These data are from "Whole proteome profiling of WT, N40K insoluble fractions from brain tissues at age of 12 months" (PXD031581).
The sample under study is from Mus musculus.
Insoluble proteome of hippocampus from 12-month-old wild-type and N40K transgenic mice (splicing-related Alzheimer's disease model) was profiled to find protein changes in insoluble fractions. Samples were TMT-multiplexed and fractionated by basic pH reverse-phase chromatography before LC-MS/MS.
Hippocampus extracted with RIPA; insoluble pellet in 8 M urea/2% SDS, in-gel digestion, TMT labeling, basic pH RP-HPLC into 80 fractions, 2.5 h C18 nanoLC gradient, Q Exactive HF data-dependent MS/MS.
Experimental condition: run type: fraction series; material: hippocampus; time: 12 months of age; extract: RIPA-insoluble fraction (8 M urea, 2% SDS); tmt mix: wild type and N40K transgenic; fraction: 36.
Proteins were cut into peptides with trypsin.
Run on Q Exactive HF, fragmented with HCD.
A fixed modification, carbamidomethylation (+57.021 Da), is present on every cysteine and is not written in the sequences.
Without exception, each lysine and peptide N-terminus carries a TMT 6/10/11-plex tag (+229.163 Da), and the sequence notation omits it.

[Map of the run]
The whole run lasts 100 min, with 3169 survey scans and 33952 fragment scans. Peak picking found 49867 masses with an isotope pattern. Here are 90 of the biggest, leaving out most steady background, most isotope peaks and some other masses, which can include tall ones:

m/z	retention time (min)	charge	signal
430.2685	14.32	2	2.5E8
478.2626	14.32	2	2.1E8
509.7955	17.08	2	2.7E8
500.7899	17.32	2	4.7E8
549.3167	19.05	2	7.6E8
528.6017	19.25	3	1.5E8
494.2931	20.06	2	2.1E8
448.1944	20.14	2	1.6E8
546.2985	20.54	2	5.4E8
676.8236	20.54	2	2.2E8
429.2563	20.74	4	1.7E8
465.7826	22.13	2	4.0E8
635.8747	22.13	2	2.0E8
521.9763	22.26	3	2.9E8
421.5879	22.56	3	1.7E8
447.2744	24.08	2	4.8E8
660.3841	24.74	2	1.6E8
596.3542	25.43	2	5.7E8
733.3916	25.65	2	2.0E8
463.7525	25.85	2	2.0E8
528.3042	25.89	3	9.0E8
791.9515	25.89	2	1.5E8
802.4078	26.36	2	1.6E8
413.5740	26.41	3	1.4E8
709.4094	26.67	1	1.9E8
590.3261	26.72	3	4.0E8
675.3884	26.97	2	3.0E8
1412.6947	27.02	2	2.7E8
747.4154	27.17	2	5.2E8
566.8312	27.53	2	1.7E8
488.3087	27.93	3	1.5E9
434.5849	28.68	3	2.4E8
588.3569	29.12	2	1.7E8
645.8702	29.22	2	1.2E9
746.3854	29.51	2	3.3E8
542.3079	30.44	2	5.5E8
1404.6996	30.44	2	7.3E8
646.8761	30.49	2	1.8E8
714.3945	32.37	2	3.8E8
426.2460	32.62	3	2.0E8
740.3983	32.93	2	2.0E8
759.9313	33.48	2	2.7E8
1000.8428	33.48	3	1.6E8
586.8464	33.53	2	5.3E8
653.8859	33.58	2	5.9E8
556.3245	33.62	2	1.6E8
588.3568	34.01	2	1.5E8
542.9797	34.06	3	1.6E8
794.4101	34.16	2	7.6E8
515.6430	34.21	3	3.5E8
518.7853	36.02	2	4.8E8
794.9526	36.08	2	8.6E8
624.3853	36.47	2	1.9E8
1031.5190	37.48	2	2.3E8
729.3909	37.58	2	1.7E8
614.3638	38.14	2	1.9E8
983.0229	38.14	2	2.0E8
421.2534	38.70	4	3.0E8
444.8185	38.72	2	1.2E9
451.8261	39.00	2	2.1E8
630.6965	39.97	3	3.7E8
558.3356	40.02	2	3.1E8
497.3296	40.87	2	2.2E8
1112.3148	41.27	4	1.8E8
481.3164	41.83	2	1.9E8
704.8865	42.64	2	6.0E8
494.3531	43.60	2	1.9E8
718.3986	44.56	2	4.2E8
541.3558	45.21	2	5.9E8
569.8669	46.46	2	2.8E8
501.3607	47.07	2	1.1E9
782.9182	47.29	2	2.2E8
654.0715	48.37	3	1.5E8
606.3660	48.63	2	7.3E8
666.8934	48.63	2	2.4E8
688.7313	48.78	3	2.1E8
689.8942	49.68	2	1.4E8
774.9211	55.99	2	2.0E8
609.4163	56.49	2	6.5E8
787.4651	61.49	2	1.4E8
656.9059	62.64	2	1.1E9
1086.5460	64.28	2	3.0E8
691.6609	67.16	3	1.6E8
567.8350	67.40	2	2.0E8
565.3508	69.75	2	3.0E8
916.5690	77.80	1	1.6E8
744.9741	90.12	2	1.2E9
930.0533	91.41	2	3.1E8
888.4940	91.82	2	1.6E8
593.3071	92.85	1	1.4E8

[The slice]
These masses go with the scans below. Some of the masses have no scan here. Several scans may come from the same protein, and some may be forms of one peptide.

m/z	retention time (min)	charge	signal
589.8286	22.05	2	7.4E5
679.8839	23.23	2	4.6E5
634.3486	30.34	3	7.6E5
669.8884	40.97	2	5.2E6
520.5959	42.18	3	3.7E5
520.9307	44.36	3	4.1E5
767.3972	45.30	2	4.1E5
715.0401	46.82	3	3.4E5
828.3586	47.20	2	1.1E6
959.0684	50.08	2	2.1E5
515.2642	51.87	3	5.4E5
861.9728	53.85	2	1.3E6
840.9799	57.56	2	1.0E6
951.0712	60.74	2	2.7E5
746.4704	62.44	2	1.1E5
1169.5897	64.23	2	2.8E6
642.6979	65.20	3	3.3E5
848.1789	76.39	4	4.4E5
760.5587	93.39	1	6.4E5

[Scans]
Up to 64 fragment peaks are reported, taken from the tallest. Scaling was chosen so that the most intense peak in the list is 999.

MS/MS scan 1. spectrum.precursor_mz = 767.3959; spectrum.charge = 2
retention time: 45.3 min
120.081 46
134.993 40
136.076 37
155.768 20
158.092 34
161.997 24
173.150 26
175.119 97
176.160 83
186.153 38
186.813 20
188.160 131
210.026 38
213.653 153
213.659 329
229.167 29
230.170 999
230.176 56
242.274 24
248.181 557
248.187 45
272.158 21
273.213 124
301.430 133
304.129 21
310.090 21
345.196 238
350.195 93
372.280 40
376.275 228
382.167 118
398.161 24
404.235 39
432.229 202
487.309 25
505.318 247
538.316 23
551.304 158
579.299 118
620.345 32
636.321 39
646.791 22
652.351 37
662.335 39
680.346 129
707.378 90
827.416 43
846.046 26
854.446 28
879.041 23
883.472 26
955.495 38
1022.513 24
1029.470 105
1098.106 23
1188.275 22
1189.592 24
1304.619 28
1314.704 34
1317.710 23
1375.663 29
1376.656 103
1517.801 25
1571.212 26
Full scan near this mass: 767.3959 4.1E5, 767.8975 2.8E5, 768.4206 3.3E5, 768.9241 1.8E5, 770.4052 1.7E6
Peptide: DSFTFSDEK, probability 99%
From: Regulator of cell cycle RGCC (Rgcc, Q9DBX1)
Peak labels: 376.275 is y1 | 505.318 is y2 | 620.345 is y3 | 707.378 is y4 | 854.446 is y5 | 955.495 is y6 | 1189.592 is y8 | 345.196 is b1 | 432.229 is b2 | 579.299 is b3 | 680.346 is b4 | 827.416 is b5 | 1029.470 is b7 | 487.309 is y2-H2O | 662.335 is b4-H2O | 404.235 is a2 | 551.304 is a3 | 652.351 is a4 | 120.081 is Imm-F | 230.170 is whole tag

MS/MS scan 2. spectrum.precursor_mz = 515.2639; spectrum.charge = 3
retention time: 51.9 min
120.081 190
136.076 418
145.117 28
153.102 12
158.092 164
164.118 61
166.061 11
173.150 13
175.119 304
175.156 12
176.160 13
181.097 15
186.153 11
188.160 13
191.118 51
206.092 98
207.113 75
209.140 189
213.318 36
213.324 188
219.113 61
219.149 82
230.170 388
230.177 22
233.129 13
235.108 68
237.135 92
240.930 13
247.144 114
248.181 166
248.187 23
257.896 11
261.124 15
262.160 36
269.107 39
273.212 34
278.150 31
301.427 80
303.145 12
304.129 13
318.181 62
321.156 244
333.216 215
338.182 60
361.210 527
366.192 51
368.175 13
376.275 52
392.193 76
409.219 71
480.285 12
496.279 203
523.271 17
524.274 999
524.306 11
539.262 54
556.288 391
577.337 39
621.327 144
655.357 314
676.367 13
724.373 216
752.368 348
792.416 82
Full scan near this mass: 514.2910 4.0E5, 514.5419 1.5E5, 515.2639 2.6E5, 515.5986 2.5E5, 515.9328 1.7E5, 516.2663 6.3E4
Peptide: MYPMHVFAYR, probability 99%
From: Peptidyl-glycine alpha-amidating monooxygenase (Pam, P97467)
Peak labels: 175.119 is y1 | 338.182 is y2 | 409.219 is y3 | 556.288 is y4 | 655.357 is y5 | 792.416 is y6 | 361.210 is b1 | 524.274 is b2 | 621.327 is b3 | 752.368 is b4 | 158.092 is y1-NH3 | 321.156 is y2-NH3 | 392.193 is y3-NH3 | 539.262 is y4-NH3 | 333.216 is a1 | 496.279 is a2 | 724.373 is a4 | 191.118 is FA-CO internal | 207.113 is AY-CO internal | 209.140 is HV-CO internal | 219.113 is FA internal | 219.149 is VF-CO internal | 233.129 is YP-CO internal | 235.108 is AY internal | 237.135 is HV internal | 247.144 is VF internal | 261.124 is YP internal | 269.107 is MH internal | 318.181 is VFA internal | 368.175 is MHV internal | 120.081 is Imm-F | 136.076 is Imm-Y | 230.170 is whole tag

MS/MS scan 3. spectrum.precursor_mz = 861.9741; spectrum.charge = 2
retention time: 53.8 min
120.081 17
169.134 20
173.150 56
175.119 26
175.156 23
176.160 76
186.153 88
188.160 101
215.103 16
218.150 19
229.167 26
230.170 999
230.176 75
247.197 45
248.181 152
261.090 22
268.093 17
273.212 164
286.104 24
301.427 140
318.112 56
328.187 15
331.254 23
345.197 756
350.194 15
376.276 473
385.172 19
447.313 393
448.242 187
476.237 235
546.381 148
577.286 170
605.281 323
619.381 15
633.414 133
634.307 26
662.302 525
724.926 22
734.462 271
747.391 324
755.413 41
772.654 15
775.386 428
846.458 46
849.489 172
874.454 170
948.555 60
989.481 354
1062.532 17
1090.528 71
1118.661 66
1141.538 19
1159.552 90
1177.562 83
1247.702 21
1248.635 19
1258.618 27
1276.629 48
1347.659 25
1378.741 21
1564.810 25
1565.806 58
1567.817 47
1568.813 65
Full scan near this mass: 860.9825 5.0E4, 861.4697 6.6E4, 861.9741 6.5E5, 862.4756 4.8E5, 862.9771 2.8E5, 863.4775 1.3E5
Peptide: DMEGLVDTSVAK, probability 99%
From: Isoform E of Tuberin (Tsc2, Q61037-6) (or a close relative)
Peak labels: 376.276 is y1 | 447.313 is y2 | 546.381 is y3 | 633.414 is y4 | 734.462 is y5 | 849.489 is y6 | 948.555 is y7 | 1118.661 is y9 | 1247.702 is y10 | 1378.741 is y11 | 345.197 is b1 | 476.237 is b2 | 605.281 is b3 | 662.302 is b4 | 775.386 is b5 | 874.454 is b6 | 989.481 is b7 | 1090.528 is b8 | 1177.562 is b9 | 1276.629 is b10 | 1347.659 is b11 | 1159.552 is b9-H2O | 1258.618 is b10-H2O | 448.242 is a2 | 577.286 is a3 | 634.307 is a4 | 747.391 is a5 | 846.458 is a6 | 1062.532 is a8 | 1248.635 is a10 | 215.103 is VD internal | 261.090 is ME internal | 318.112 is MEG internal | 328.187 is LVD internal | 230.170 is whole tag

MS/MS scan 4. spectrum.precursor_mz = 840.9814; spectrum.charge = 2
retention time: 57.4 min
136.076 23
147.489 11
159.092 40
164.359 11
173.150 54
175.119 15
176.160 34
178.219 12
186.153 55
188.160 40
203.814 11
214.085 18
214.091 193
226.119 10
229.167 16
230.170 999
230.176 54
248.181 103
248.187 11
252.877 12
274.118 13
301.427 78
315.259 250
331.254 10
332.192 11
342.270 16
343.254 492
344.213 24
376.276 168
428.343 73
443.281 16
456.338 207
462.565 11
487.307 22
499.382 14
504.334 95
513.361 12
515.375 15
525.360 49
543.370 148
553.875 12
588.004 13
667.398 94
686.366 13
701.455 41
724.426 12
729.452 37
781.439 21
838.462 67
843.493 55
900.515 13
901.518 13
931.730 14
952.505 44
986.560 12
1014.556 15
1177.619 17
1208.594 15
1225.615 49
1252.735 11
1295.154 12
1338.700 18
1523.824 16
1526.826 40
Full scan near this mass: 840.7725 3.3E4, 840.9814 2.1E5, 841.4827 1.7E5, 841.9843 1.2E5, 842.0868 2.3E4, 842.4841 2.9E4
Peptide: LISWNGNYQK, probability 99%
From: Echinoderm microtubule-associated protein-like 1 (Eml1, Q05BC3)
Peak labels: 376.276 is y1 | 504.334 is y2 | 667.398 is y3 | 781.439 is y4 | 838.462 is y5 | 952.505 is y6 | 1225.615 is y8 | 1338.700 is y9 | 343.254 is b1 | 456.338 is b2 | 543.370 is b3 | 729.452 is b4 | 843.493 is b5 | 900.515 is b6 | 1014.556 is b7 | 1177.619 is b8 | 487.307 is y2-NH3 | 1208.594 is y8-NH3 | 525.360 is b3-H2O | 315.259 is a1 | 428.343 is a2 | 515.375 is a3 | 701.455 is a4 | 986.560 is a7 | 274.118 is SW internal | 136.076 is Imm-Y | 159.092 is Imm-W | 230.170 is whole tag | 901.518 is b6 13C

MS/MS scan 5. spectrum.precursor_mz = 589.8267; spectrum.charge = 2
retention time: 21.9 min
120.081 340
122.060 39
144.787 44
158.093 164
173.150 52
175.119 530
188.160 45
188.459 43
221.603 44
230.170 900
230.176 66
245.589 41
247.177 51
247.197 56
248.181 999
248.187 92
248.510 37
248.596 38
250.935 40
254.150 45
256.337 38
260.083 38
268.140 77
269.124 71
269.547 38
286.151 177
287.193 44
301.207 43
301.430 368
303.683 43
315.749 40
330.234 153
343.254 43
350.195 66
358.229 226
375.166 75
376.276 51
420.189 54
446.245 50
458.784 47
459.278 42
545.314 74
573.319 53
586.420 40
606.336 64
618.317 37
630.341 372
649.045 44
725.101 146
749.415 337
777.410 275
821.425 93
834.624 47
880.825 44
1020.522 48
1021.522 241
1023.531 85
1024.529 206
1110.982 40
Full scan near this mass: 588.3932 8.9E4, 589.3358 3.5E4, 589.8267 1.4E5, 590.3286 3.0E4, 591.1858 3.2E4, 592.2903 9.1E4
Peptide: QTNGFVQR, probability 98%
From: Methionine--tRNA ligase, mitochondrial (Mars2, Q499X9)
Peak labels: 175.119 is y1 | 606.336 is y5 | 821.425 is y7 | 358.229 is b1 | 459.278 is b2 | 573.319 is b3 | 630.341 is b4 | 777.410 is b5 | 158.093 is y1-NH3 | 286.151 is y2-NH3 | 330.234 is a1 | 749.415 is a5 | 420.189 is TNGF internal | 120.081 is Imm-F | 230.170 is whole tag

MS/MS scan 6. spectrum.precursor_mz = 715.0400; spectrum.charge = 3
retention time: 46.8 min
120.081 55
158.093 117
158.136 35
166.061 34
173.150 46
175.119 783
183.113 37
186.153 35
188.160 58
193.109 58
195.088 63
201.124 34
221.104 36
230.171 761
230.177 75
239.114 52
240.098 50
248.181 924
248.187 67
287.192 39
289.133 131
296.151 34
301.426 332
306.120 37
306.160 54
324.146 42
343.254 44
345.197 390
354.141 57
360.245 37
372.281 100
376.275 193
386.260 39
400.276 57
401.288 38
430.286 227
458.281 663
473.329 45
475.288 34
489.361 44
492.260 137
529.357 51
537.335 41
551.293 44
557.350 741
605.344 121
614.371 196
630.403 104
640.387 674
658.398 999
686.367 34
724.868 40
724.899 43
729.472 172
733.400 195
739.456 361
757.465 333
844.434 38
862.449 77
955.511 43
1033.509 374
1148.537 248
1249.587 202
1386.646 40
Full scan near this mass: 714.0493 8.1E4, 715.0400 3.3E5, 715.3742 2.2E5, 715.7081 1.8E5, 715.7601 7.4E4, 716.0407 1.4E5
Peptide: DLVTVHTDGNEQLSVMR, probability 99%
From: Echinoderm microtubule-associated protein-like 1 (Eml1, Q05BC3)
Peak labels: 175.119 is y1 | 306.160 is y2 | 492.260 is y4 | 605.344 is y5 | 733.400 is y6 | 862.449 is y7 | 1033.509 is y9 | 1148.537 is y10 | 1249.587 is y11 | 1386.646 is y12 | 345.197 is b1 | 458.281 is b2 | 557.350 is b3 | 658.398 is b4 | 757.465 is b5 | 158.093 is y1-NH3 | 289.133 is y2-NH3 | 844.434 is y7-H2O | 640.387 is b4-H2O | 739.456 is b5-H2O | 430.286 is a2 | 529.357 is a3 | 630.403 is a4 | 729.472 is a5 | 183.113 is VT-H2O internal | 201.124 is VT internal | 221.104 is HT-H2O internal | 239.114 is HT internal | 354.141 is HTD internal | 230.171 is whole tag

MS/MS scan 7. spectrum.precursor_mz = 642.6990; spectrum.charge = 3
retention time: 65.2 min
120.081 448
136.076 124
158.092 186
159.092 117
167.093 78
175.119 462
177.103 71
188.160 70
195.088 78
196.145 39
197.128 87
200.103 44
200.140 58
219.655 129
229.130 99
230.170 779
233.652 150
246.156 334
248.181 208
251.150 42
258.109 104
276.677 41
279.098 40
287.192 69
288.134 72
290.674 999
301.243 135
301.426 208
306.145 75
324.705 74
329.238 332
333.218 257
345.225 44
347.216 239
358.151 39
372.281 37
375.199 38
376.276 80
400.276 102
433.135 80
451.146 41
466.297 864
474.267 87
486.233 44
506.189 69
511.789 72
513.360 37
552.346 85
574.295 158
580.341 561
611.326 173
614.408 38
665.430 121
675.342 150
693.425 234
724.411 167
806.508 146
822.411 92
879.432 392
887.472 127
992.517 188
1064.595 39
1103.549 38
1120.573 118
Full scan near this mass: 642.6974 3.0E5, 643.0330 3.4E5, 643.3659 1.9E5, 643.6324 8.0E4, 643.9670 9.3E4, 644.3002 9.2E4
Peptide: VHNLLQLGFTAQEAR, probability 99%
From: NEDD8 ultimate buster 1 (Nub1, P54729)
Peak labels: 175.119 is y1 | 246.156 is y2 | 375.199 is y3 | 574.295 is y5 | 675.342 is y6 | 822.411 is y7 | 879.432 is y8 | 992.517 is y9 | 1120.573 is y10 | 329.238 is b1 | 466.297 is b2 | 233.652 is b2^2+ | 580.341 is b3 | 290.674 is b3^2+ | 693.425 is b4 | 347.216 is b4^2+ | 806.508 is b5 | 158.092 is y1-NH3 | 229.130 is y2-NH3 | 486.233 is y4-NH3 | 1103.549 is y10-NH3 | 301.243 is a1 | 552.346 is a3 | 665.430 is a4 | 200.103 is AQ internal | 258.109 is QE internal | 288.134 is GFT-H2O internal | 306.145 is GFT internal | 120.081 is Imm-F | 230.170 is whole tag

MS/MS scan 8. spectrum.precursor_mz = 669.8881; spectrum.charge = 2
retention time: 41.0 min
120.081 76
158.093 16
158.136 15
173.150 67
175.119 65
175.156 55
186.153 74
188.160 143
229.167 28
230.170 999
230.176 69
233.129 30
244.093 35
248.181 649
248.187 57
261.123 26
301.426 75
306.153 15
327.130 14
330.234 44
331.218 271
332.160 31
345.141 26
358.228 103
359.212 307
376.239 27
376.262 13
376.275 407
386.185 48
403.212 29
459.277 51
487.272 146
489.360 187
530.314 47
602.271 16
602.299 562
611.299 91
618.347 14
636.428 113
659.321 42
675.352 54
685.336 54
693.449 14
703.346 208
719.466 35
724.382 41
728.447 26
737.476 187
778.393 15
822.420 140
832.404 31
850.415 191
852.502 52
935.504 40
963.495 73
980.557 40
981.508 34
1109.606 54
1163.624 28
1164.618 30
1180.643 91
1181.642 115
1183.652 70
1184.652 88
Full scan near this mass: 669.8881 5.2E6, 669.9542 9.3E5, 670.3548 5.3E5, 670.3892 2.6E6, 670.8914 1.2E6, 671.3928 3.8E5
Peptide: EQDTFLK, probability 99%
From: Serine/threonine-protein kinase LMTK2 (Lmtk2, Q3TYD6)
Peak labels: 376.275 is y1 | 489.360 is y2 | 636.428 is y3 | 737.476 is y4 | 852.502 is y5 | 980.557 is y6 | 359.212 is b1 | 487.272 is b2 | 602.299 is b3 | 703.346 is b4 | 850.415 is b5 | 963.495 is b6 | 719.466 is y4-H2O | 685.336 is b4-H2O | 832.404 is b5-H2O | 331.218 is a1 | 459.277 is a2 | 675.352 is a4 | 822.420 is a5 | 935.504 is a6 | 244.093 is QD internal | 327.130 is QDT-H2O internal | 345.141 is QDT internal | 120.081 is Imm-F | 230.170 is whole tag

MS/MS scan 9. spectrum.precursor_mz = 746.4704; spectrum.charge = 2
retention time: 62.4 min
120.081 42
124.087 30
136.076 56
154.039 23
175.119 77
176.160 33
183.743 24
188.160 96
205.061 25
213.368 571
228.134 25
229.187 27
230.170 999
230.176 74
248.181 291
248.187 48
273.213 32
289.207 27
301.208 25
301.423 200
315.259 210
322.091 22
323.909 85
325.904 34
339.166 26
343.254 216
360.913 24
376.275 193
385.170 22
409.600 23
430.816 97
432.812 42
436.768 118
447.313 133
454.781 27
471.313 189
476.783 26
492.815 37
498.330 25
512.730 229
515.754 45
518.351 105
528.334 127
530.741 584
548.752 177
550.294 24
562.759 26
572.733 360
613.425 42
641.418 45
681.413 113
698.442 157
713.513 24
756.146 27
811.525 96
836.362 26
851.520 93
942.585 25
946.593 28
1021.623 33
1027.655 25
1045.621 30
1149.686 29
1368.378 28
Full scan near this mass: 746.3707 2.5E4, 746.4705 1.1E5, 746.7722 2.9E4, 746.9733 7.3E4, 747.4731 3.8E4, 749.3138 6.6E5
Peptide: IQGLGLYAAK, probability 99%
From: Histone-lysine N-methyltransferase 2D (Kmt2d, Q6PDK2)
Peak labels: 376.275 is y1 | 447.313 is y2 | 518.351 is y3 | 681.413 is y4 | 851.520 is y6 | 1021.623 is y8 | 1149.686 is y9 | 343.254 is b1 | 471.313 is b2 | 528.334 is b3 | 641.418 is b4 | 698.442 is b5 | 811.525 is b6 | 1045.621 is b8 | 315.259 is a1 | 613.425 is a4 | 228.134 is GLG internal | 136.076 is Imm-Y | 230.170 is whole tag

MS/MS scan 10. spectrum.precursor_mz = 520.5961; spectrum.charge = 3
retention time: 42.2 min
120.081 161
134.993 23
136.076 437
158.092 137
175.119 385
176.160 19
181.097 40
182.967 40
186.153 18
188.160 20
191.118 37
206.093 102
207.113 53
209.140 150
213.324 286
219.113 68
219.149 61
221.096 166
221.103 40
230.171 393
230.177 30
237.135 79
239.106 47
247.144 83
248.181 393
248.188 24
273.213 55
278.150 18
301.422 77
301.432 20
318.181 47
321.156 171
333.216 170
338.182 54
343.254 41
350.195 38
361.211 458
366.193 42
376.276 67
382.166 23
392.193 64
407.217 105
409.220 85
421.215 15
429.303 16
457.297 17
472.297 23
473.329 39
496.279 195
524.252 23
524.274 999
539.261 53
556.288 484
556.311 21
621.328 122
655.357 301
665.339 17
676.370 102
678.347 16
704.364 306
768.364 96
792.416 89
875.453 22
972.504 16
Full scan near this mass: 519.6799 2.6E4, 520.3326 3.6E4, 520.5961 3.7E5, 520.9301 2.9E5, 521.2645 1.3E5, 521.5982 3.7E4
Compared with scan 2, this peptide measures about 16.00 Da heavier. The peaks in common include scan 2's b2, b3, y1, y2, y3, y4, y5 and y6. Moved by the same mass: scan 2's b4 to 768.364.
Peptide: MYPM(+15.99)HVFAYR, probability 99%
From: Peptidyl-glycine alpha-amidating monooxygenase (Pam, P97467)
Peak labels: 175.119 is y1 | 338.182 is y2 | 409.220 is y3 | 556.288 is y4 | 655.357 is y5 | 792.416 is y6 | 361.211 is b1 | 524.274 is b2 | 621.328 is b3 | 768.364 is b4 | 158.092 is y1-NH3 | 321.156 is y2-NH3 | 392.193 is y3-NH3 | 539.261 is y4-NH3 | 875.453 is y7-CH4SO | 972.504 is y8-CH4SO | 704.364 is b4-CH4SO | 333.216 is a1 | 496.279 is a2 | 191.118 is FA-CO internal | 209.140 is HV-CO internal | 219.113 is FA internal | 219.149 is VF-CO internal | 237.135 is HV internal | 247.144 is VF internal | 318.181 is VFA internal | 120.081 is Imm-F | 136.076 is Imm-Y | 230.171 is whole tag

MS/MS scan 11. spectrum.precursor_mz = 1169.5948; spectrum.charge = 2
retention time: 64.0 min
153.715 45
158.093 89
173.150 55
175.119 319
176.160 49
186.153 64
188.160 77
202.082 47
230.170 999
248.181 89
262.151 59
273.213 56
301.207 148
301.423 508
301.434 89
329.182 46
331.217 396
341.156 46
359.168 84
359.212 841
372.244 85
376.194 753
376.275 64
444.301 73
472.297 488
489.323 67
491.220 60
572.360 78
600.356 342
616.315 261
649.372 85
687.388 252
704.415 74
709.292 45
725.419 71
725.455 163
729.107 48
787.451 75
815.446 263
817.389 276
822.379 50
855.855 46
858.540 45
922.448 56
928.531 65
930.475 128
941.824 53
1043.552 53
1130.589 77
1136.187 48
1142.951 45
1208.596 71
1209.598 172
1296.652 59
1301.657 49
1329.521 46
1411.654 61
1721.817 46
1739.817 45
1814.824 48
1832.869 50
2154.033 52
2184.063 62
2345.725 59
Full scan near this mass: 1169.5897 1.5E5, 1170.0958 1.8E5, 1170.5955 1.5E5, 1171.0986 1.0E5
Peptide: ELQSQISDTSVVLSMDNSR, probability 99%
From: Keratin, type II cytoskeletal 8 (Krt8, P11679) (or a close relative)
Peak labels: 175.119 is y1 | 262.151 is y2 | 376.194 is y3 | 491.220 is y4 | 709.292 is y6 | 822.379 is y7 | 1208.596 is y11 | 359.212 is b1 | 472.297 is b2 | 600.356 is b3 | 687.388 is b4 | 815.446 is b5 | 928.531 is b6 | 1130.589 is b8 | 158.093 is y1-NH3 | 359.168 is y3-NH3 | 817.389 is y15-H2O^2+ | 331.217 is a1 | 444.301 is a2 | 572.360 is a3 | 787.451 is a5 | 202.082 is NS internal | 329.182 is LQS internal | 230.170 is whole tag

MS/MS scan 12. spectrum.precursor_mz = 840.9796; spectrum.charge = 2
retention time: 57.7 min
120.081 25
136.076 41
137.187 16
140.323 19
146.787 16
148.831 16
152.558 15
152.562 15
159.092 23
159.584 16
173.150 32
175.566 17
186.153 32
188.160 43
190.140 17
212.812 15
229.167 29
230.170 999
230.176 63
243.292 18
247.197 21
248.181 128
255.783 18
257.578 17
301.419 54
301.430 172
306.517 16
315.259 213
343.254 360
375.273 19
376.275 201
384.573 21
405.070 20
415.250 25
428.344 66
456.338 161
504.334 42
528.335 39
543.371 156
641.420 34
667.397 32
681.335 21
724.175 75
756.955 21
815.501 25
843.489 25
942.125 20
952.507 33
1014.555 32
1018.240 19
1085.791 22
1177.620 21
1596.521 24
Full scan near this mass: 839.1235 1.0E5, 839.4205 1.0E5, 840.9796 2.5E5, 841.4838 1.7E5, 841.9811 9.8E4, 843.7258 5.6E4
The same precursor as scan 4 and at about the same time. Shared peaks include that scan's b3, b5, b7, b8, y1, y2, y3 and y6.
Peptide: LISWNGNYQK, probability 99%
From: Echinoderm microtubule-associated protein-like 1 (Eml1, Q05BC3)
Peak labels: 376.275 is y1 | 504.334 is y2 | 667.397 is y3 | 952.507 is y6 | 343.254 is b1 | 456.338 is b2 | 543.371 is b3 | 843.489 is b5 | 1014.555 is b7 | 1177.620 is b8 | 315.259 is a1 | 428.344 is a2 | 815.501 is a5 | 136.076 is Imm-Y | 159.092 is Imm-W | 230.170 is whole tag

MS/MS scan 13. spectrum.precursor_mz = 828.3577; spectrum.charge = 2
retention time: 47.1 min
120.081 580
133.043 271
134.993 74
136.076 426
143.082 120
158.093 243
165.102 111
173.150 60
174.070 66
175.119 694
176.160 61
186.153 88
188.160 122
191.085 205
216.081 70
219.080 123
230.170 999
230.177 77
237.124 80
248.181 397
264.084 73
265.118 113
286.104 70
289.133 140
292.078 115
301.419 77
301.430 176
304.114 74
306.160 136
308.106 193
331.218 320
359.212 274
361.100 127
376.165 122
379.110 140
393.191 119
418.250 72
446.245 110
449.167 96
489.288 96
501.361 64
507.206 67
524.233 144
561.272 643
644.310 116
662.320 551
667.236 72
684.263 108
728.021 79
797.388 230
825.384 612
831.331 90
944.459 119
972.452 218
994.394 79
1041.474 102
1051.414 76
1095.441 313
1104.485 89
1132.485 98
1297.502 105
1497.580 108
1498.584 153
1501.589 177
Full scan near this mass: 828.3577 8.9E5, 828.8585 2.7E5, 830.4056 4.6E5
Peptide: ESDTYFCMSMR, probability 99%
From: Peptidyl-glycine alpha-amidating monooxygenase (Pam, P97467)
Peak labels: 175.119 is y1 | 306.160 is y2 | 393.191 is y3 | 524.233 is y4 | 684.263 is y5 | 831.331 is y6 | 994.394 is y7 | 1095.441 is y8 | 1297.502 is y10 | 359.212 is b1 | 446.245 is b2 | 561.272 is b3 | 662.320 is b4 | 825.384 is b5 | 972.452 is b6 | 1132.485 is b7 | 158.093 is y1-NH3 | 289.133 is y2-NH3 | 376.165 is y3-NH3 | 507.206 is y4-NH3 | 667.236 is y5-NH3 | 644.310 is b4-H2O | 331.218 is a1 | 418.250 is a2 | 797.388 is a5 | 944.459 is a6 | 1104.485 is a7 | 191.085 is MS-CO internal | 219.080 is MS internal | 237.124 is TY-CO internal | 264.084 is CM-CO internal | 265.118 is TY internal | 286.104 is SDT-H2O internal | 292.078 is CM internal | 304.114 is SDT internal | 308.106 is FC internal | 361.100 is CMS-H2O internal | 379.110 is CMS internal | 120.081 is Imm-F | 133.043 is Imm-C(cam) | 136.076 is Imm-Y | 230.170 is whole tag

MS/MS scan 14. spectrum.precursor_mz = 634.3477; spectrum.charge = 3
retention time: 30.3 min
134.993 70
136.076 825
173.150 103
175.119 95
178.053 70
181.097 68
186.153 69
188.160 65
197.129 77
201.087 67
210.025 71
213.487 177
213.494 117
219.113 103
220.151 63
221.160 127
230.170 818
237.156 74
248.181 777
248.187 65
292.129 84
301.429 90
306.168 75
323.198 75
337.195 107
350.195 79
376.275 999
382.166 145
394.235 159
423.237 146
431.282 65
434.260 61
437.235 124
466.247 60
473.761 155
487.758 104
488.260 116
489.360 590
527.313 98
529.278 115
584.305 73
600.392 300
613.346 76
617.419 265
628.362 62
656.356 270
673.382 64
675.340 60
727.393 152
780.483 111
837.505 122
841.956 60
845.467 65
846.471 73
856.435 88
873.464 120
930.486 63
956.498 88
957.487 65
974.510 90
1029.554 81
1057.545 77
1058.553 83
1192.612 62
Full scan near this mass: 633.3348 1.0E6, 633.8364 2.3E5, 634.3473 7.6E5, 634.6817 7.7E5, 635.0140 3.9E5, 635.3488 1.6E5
Peptide: SRAEAETM(+15.99)YQIK, probability 99%
From: Keratin, type II cytoskeletal 8 (Krt8, P11679) (or a close relative)
Peak labels: 376.275 is y1 | 489.360 is y2 | 617.419 is y3 | 780.483 is y4 | 237.156 is b2^2+ | 673.382 is b4 | 337.195 is b4^2+ | 873.464 is b6 | 437.235 is b6^2+ | 974.510 is b7 | 487.758 is b7^2+ | 600.392 is y3-NH3 | 527.313 is b3-NH3 | 656.356 is b4-NH3 | 727.393 is b5-NH3 | 856.435 is b6-NH3 | 956.498 is b7-H2O | 957.487 is b7-NH3 | 1057.545 is b8-CH4SO | 845.467 is a6 | 201.087 is AE internal | 292.129 is YQ internal | 136.076 is Imm-Y | 230.170 is whole tag | 488.260 is b7^2+ 13C | 1058.553 is b8-CH4SO 13C

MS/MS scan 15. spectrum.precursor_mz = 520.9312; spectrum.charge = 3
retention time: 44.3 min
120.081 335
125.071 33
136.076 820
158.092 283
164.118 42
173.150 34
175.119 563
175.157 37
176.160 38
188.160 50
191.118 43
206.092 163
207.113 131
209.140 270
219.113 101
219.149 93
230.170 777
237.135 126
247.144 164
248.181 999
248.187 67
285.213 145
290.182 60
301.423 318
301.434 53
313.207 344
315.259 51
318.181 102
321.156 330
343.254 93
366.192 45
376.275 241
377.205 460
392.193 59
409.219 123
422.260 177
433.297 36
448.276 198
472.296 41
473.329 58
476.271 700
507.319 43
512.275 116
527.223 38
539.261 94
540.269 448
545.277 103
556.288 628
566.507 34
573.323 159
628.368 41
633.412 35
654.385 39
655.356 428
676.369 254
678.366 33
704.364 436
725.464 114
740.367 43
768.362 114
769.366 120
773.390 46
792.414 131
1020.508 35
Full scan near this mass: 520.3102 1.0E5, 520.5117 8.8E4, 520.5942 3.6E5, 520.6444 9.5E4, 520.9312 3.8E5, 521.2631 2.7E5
Peptide: M(+15.99)YPMHVFAYR at M+1, probability 99%
From: Peptidyl-glycine alpha-amidating monooxygenase (Pam, P97467)
Peak labels: 175.119 is y1 | 409.219 is y3 | 556.288 is y4 | 655.356 is y5 | 792.414 is y6 | 1020.508 is y8 | 377.205 is b1 | 540.269 is b2 | 768.362 is b4 | 158.092 is y1-NH3 | 321.156 is y2-NH3 | 392.193 is y3-NH3 | 539.261 is y4-NH3 | 476.271 is b2-CH4SO | 573.323 is b3-CH4SO | 704.364 is b4-CH4SO | 512.275 is a2 | 740.367 is a4 | 191.118 is FA-CO internal | 209.140 is HV-CO internal | 219.113 is FA internal | 219.149 is VF-CO internal | 237.135 is HV internal | 247.144 is VF internal | 318.181 is VFA internal | 120.081 is Imm-F | 136.076 is Imm-Y | 230.170 is whole tag | 769.366 is b4 13C

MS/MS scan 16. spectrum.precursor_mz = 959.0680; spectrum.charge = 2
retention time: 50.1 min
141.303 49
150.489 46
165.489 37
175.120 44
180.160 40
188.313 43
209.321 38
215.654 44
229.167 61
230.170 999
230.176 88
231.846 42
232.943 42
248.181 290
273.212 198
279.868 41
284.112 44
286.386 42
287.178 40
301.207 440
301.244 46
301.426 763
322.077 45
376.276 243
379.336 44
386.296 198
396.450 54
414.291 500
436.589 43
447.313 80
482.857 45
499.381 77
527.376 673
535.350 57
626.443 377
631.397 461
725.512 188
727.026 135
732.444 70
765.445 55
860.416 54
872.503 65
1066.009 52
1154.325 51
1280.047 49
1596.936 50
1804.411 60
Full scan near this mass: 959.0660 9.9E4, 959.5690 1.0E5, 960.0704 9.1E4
Peptide: ALIVVQQGM(+15.99)TPSAK, probability 99%
From: DNA-directed RNA polymerases I, II, and III subunit RPABC1 (Polr2e, Q80UW8)
Peak labels: 376.276 is y1 | 447.313 is y2 | 631.397 is y4 | 732.444 is y5 | 301.207 is b1 | 414.291 is b2 | 527.376 is b3 | 626.443 is b4 | 725.512 is b5 | 872.503 is y7-CH4SO | 273.212 is a1 | 386.296 is a2 | 499.381 is a3 | 230.170 is whole tag

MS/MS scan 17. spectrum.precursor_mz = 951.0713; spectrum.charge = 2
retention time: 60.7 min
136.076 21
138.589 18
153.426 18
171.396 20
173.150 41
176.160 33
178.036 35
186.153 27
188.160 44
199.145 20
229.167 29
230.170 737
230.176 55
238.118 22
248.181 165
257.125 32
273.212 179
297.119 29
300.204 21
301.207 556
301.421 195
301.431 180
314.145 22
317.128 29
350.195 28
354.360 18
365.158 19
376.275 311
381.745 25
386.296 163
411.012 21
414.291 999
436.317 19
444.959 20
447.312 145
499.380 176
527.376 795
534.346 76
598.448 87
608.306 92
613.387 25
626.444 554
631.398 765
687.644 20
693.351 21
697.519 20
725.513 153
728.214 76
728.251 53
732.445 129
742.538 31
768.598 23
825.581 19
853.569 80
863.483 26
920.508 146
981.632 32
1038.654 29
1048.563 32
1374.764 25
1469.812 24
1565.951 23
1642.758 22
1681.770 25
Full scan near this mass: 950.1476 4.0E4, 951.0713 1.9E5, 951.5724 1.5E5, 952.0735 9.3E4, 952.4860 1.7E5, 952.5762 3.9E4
Relative to scan 16, this peptide measures about 15.99 Da lighter. The peaks in common include scan 16's b2, b3, b4, b5, y1, y2, y4 and y5.
Peptide: ALIVVQQGMTPSAK, probability 99%
From: DNA-directed RNA polymerases I, II, and III subunit RPABC1 (Polr2e, Q80UW8)
Peak labels: 376.275 is y1 | 447.312 is y2 | 534.346 is y3 | 631.398 is y4 | 732.445 is y5 | 863.483 is y6 | 920.508 is y7 | 1048.563 is y8 | 1374.764 is y11 | 301.207 is b1 | 414.291 is b2 | 527.376 is b3 | 626.444 is b4 | 725.513 is b5 | 853.569 is b6 | 981.632 is b7 | 1038.654 is b8 | 613.387 is y4-H2O | 273.212 is a1 | 386.296 is a2 | 499.380 is a3 | 598.448 is a4 | 697.519 is a5 | 825.581 is a6 | 199.145 is VV internal | 257.125 is QQ internal | 314.145 is QQG internal | 317.128 is QGM internal | 230.170 is whole tag

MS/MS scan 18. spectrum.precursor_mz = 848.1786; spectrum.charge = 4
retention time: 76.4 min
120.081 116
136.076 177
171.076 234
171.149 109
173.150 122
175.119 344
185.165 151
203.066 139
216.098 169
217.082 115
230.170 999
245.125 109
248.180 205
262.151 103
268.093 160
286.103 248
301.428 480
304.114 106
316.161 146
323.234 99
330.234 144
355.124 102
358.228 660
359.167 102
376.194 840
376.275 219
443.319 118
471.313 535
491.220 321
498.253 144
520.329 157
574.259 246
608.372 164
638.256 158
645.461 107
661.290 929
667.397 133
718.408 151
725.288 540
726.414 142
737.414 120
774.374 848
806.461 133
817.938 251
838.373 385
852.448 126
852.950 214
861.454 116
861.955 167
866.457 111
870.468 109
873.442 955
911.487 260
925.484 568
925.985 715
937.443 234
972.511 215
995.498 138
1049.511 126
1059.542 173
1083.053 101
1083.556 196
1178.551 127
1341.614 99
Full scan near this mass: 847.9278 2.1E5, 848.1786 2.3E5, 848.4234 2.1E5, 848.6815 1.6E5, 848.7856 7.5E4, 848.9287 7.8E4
Peptide: QIHEEEIRELQSQISDTSVVLSM(+15.99)DNSR at M+1, probability 99%
From: Keratin, type II cytoskeletal 8 (Krt8, P11679) (or a close relative)
Peak labels: 175.119 is y1 | 262.151 is y2 | 376.194 is y3 | 491.220 is y4 | 638.256 is y5 | 725.288 is y6 | 838.373 is y7 | 937.443 is y8 | 358.228 is b1 | 471.313 is b2 | 608.372 is b3 | 737.414 is b4 | 866.457 is b5 | 995.498 is b6 | 498.253 is b6^2+ | 817.938 is b11^2+ | 861.454 is b12^2+ | 925.484 is b13^2+ | 1083.053 is b16^2+ | 245.125 is y2-NH3 | 359.167 is y3-NH3 | 574.259 is y5-CH4SO | 661.290 is y6-CH4SO | 774.374 is y7-CH4SO | 873.442 is y8-CH4SO | 972.511 is y9-CH4SO | 1059.542 is y10-CH4SO | 852.448 is b12-H2O^2+ | 330.234 is a1 | 443.319 is a2 | 286.103 is SDT-H2O internal | 304.114 is SDT internal | 230.170 is whole tag | 852.950 is b12-H2O^2+ 13C | 861.955 is b12^2+ 13C | 925.985 is b13^2+ 13C | 1083.556 is b16^2+ 13C

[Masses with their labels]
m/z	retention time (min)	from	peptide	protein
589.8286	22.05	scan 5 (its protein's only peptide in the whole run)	QTNGFVQR	Mars2 (rests on one peptide)
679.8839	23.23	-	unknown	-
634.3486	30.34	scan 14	SRAEAETM(+15.99)YQIK	Krt8 (or a close relative)
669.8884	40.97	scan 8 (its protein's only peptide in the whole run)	EQDTFLK	Lmtk2 (rests on one peptide)
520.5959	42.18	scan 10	MYPM(+15.99)HVFAYR	Pam
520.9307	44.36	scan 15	M(+15.99)YPMHVFAYR at M+1	Pam
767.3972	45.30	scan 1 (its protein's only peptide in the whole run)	DSFTFSDEK	Rgcc (rests on one peptide)
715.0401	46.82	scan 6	DLVTVHTDGNEQLSVMR	Eml1
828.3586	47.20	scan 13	ESDTYFCMSMR	Pam
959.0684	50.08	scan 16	ALIVVQQGM(+15.99)TPSAK	Polr2e
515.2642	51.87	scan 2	MYPMHVFAYR	Pam
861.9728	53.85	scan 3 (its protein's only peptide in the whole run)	DMEGLVDTSVAK	Tsc2 (or a close relative) (rests on one peptide)
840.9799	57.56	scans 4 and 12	LISWNGNYQK	Eml1
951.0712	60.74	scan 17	ALIVVQQGMTPSAK	Polr2e
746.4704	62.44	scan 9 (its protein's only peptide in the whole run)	IQGLGLYAAK	Kmt2d (rests on one peptide)
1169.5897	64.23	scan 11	ELQSQISDTSVVLSMDNSR	Krt8 (or a close relative)
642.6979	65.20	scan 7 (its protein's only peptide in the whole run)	VHNLLQLGFTAQEAR	Nub1 (rests on one peptide)
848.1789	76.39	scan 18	QIHEEEIRELQSQISDTSVVLSM(+15.99)DNSR at M+1	Krt8 (or a close relative)
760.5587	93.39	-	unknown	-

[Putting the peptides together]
- Scans 2, 10, 13 and 15: 2 peptides of Peptidyl-glycine alpha-amidating monooxygenase (Pam, P97467). These scans cover residues 74-84 and 230-239 of its 979 residues.
- Scans 4, 6 and 12: 2 peptides of Echinoderm microtubule-associated protein-like 1 (Eml1, Q05BC3). These scans cover residues 483-492 and 616-632 of its 814 residues.
- Scans 11, 14 and 18: 3 peptides of Keratin, type II cytoskeletal 8 (Krt8, P11679). These scans cover residues 232-258 and 280-291 of its 490 residues. 1 of the peptides could also come from a close relative.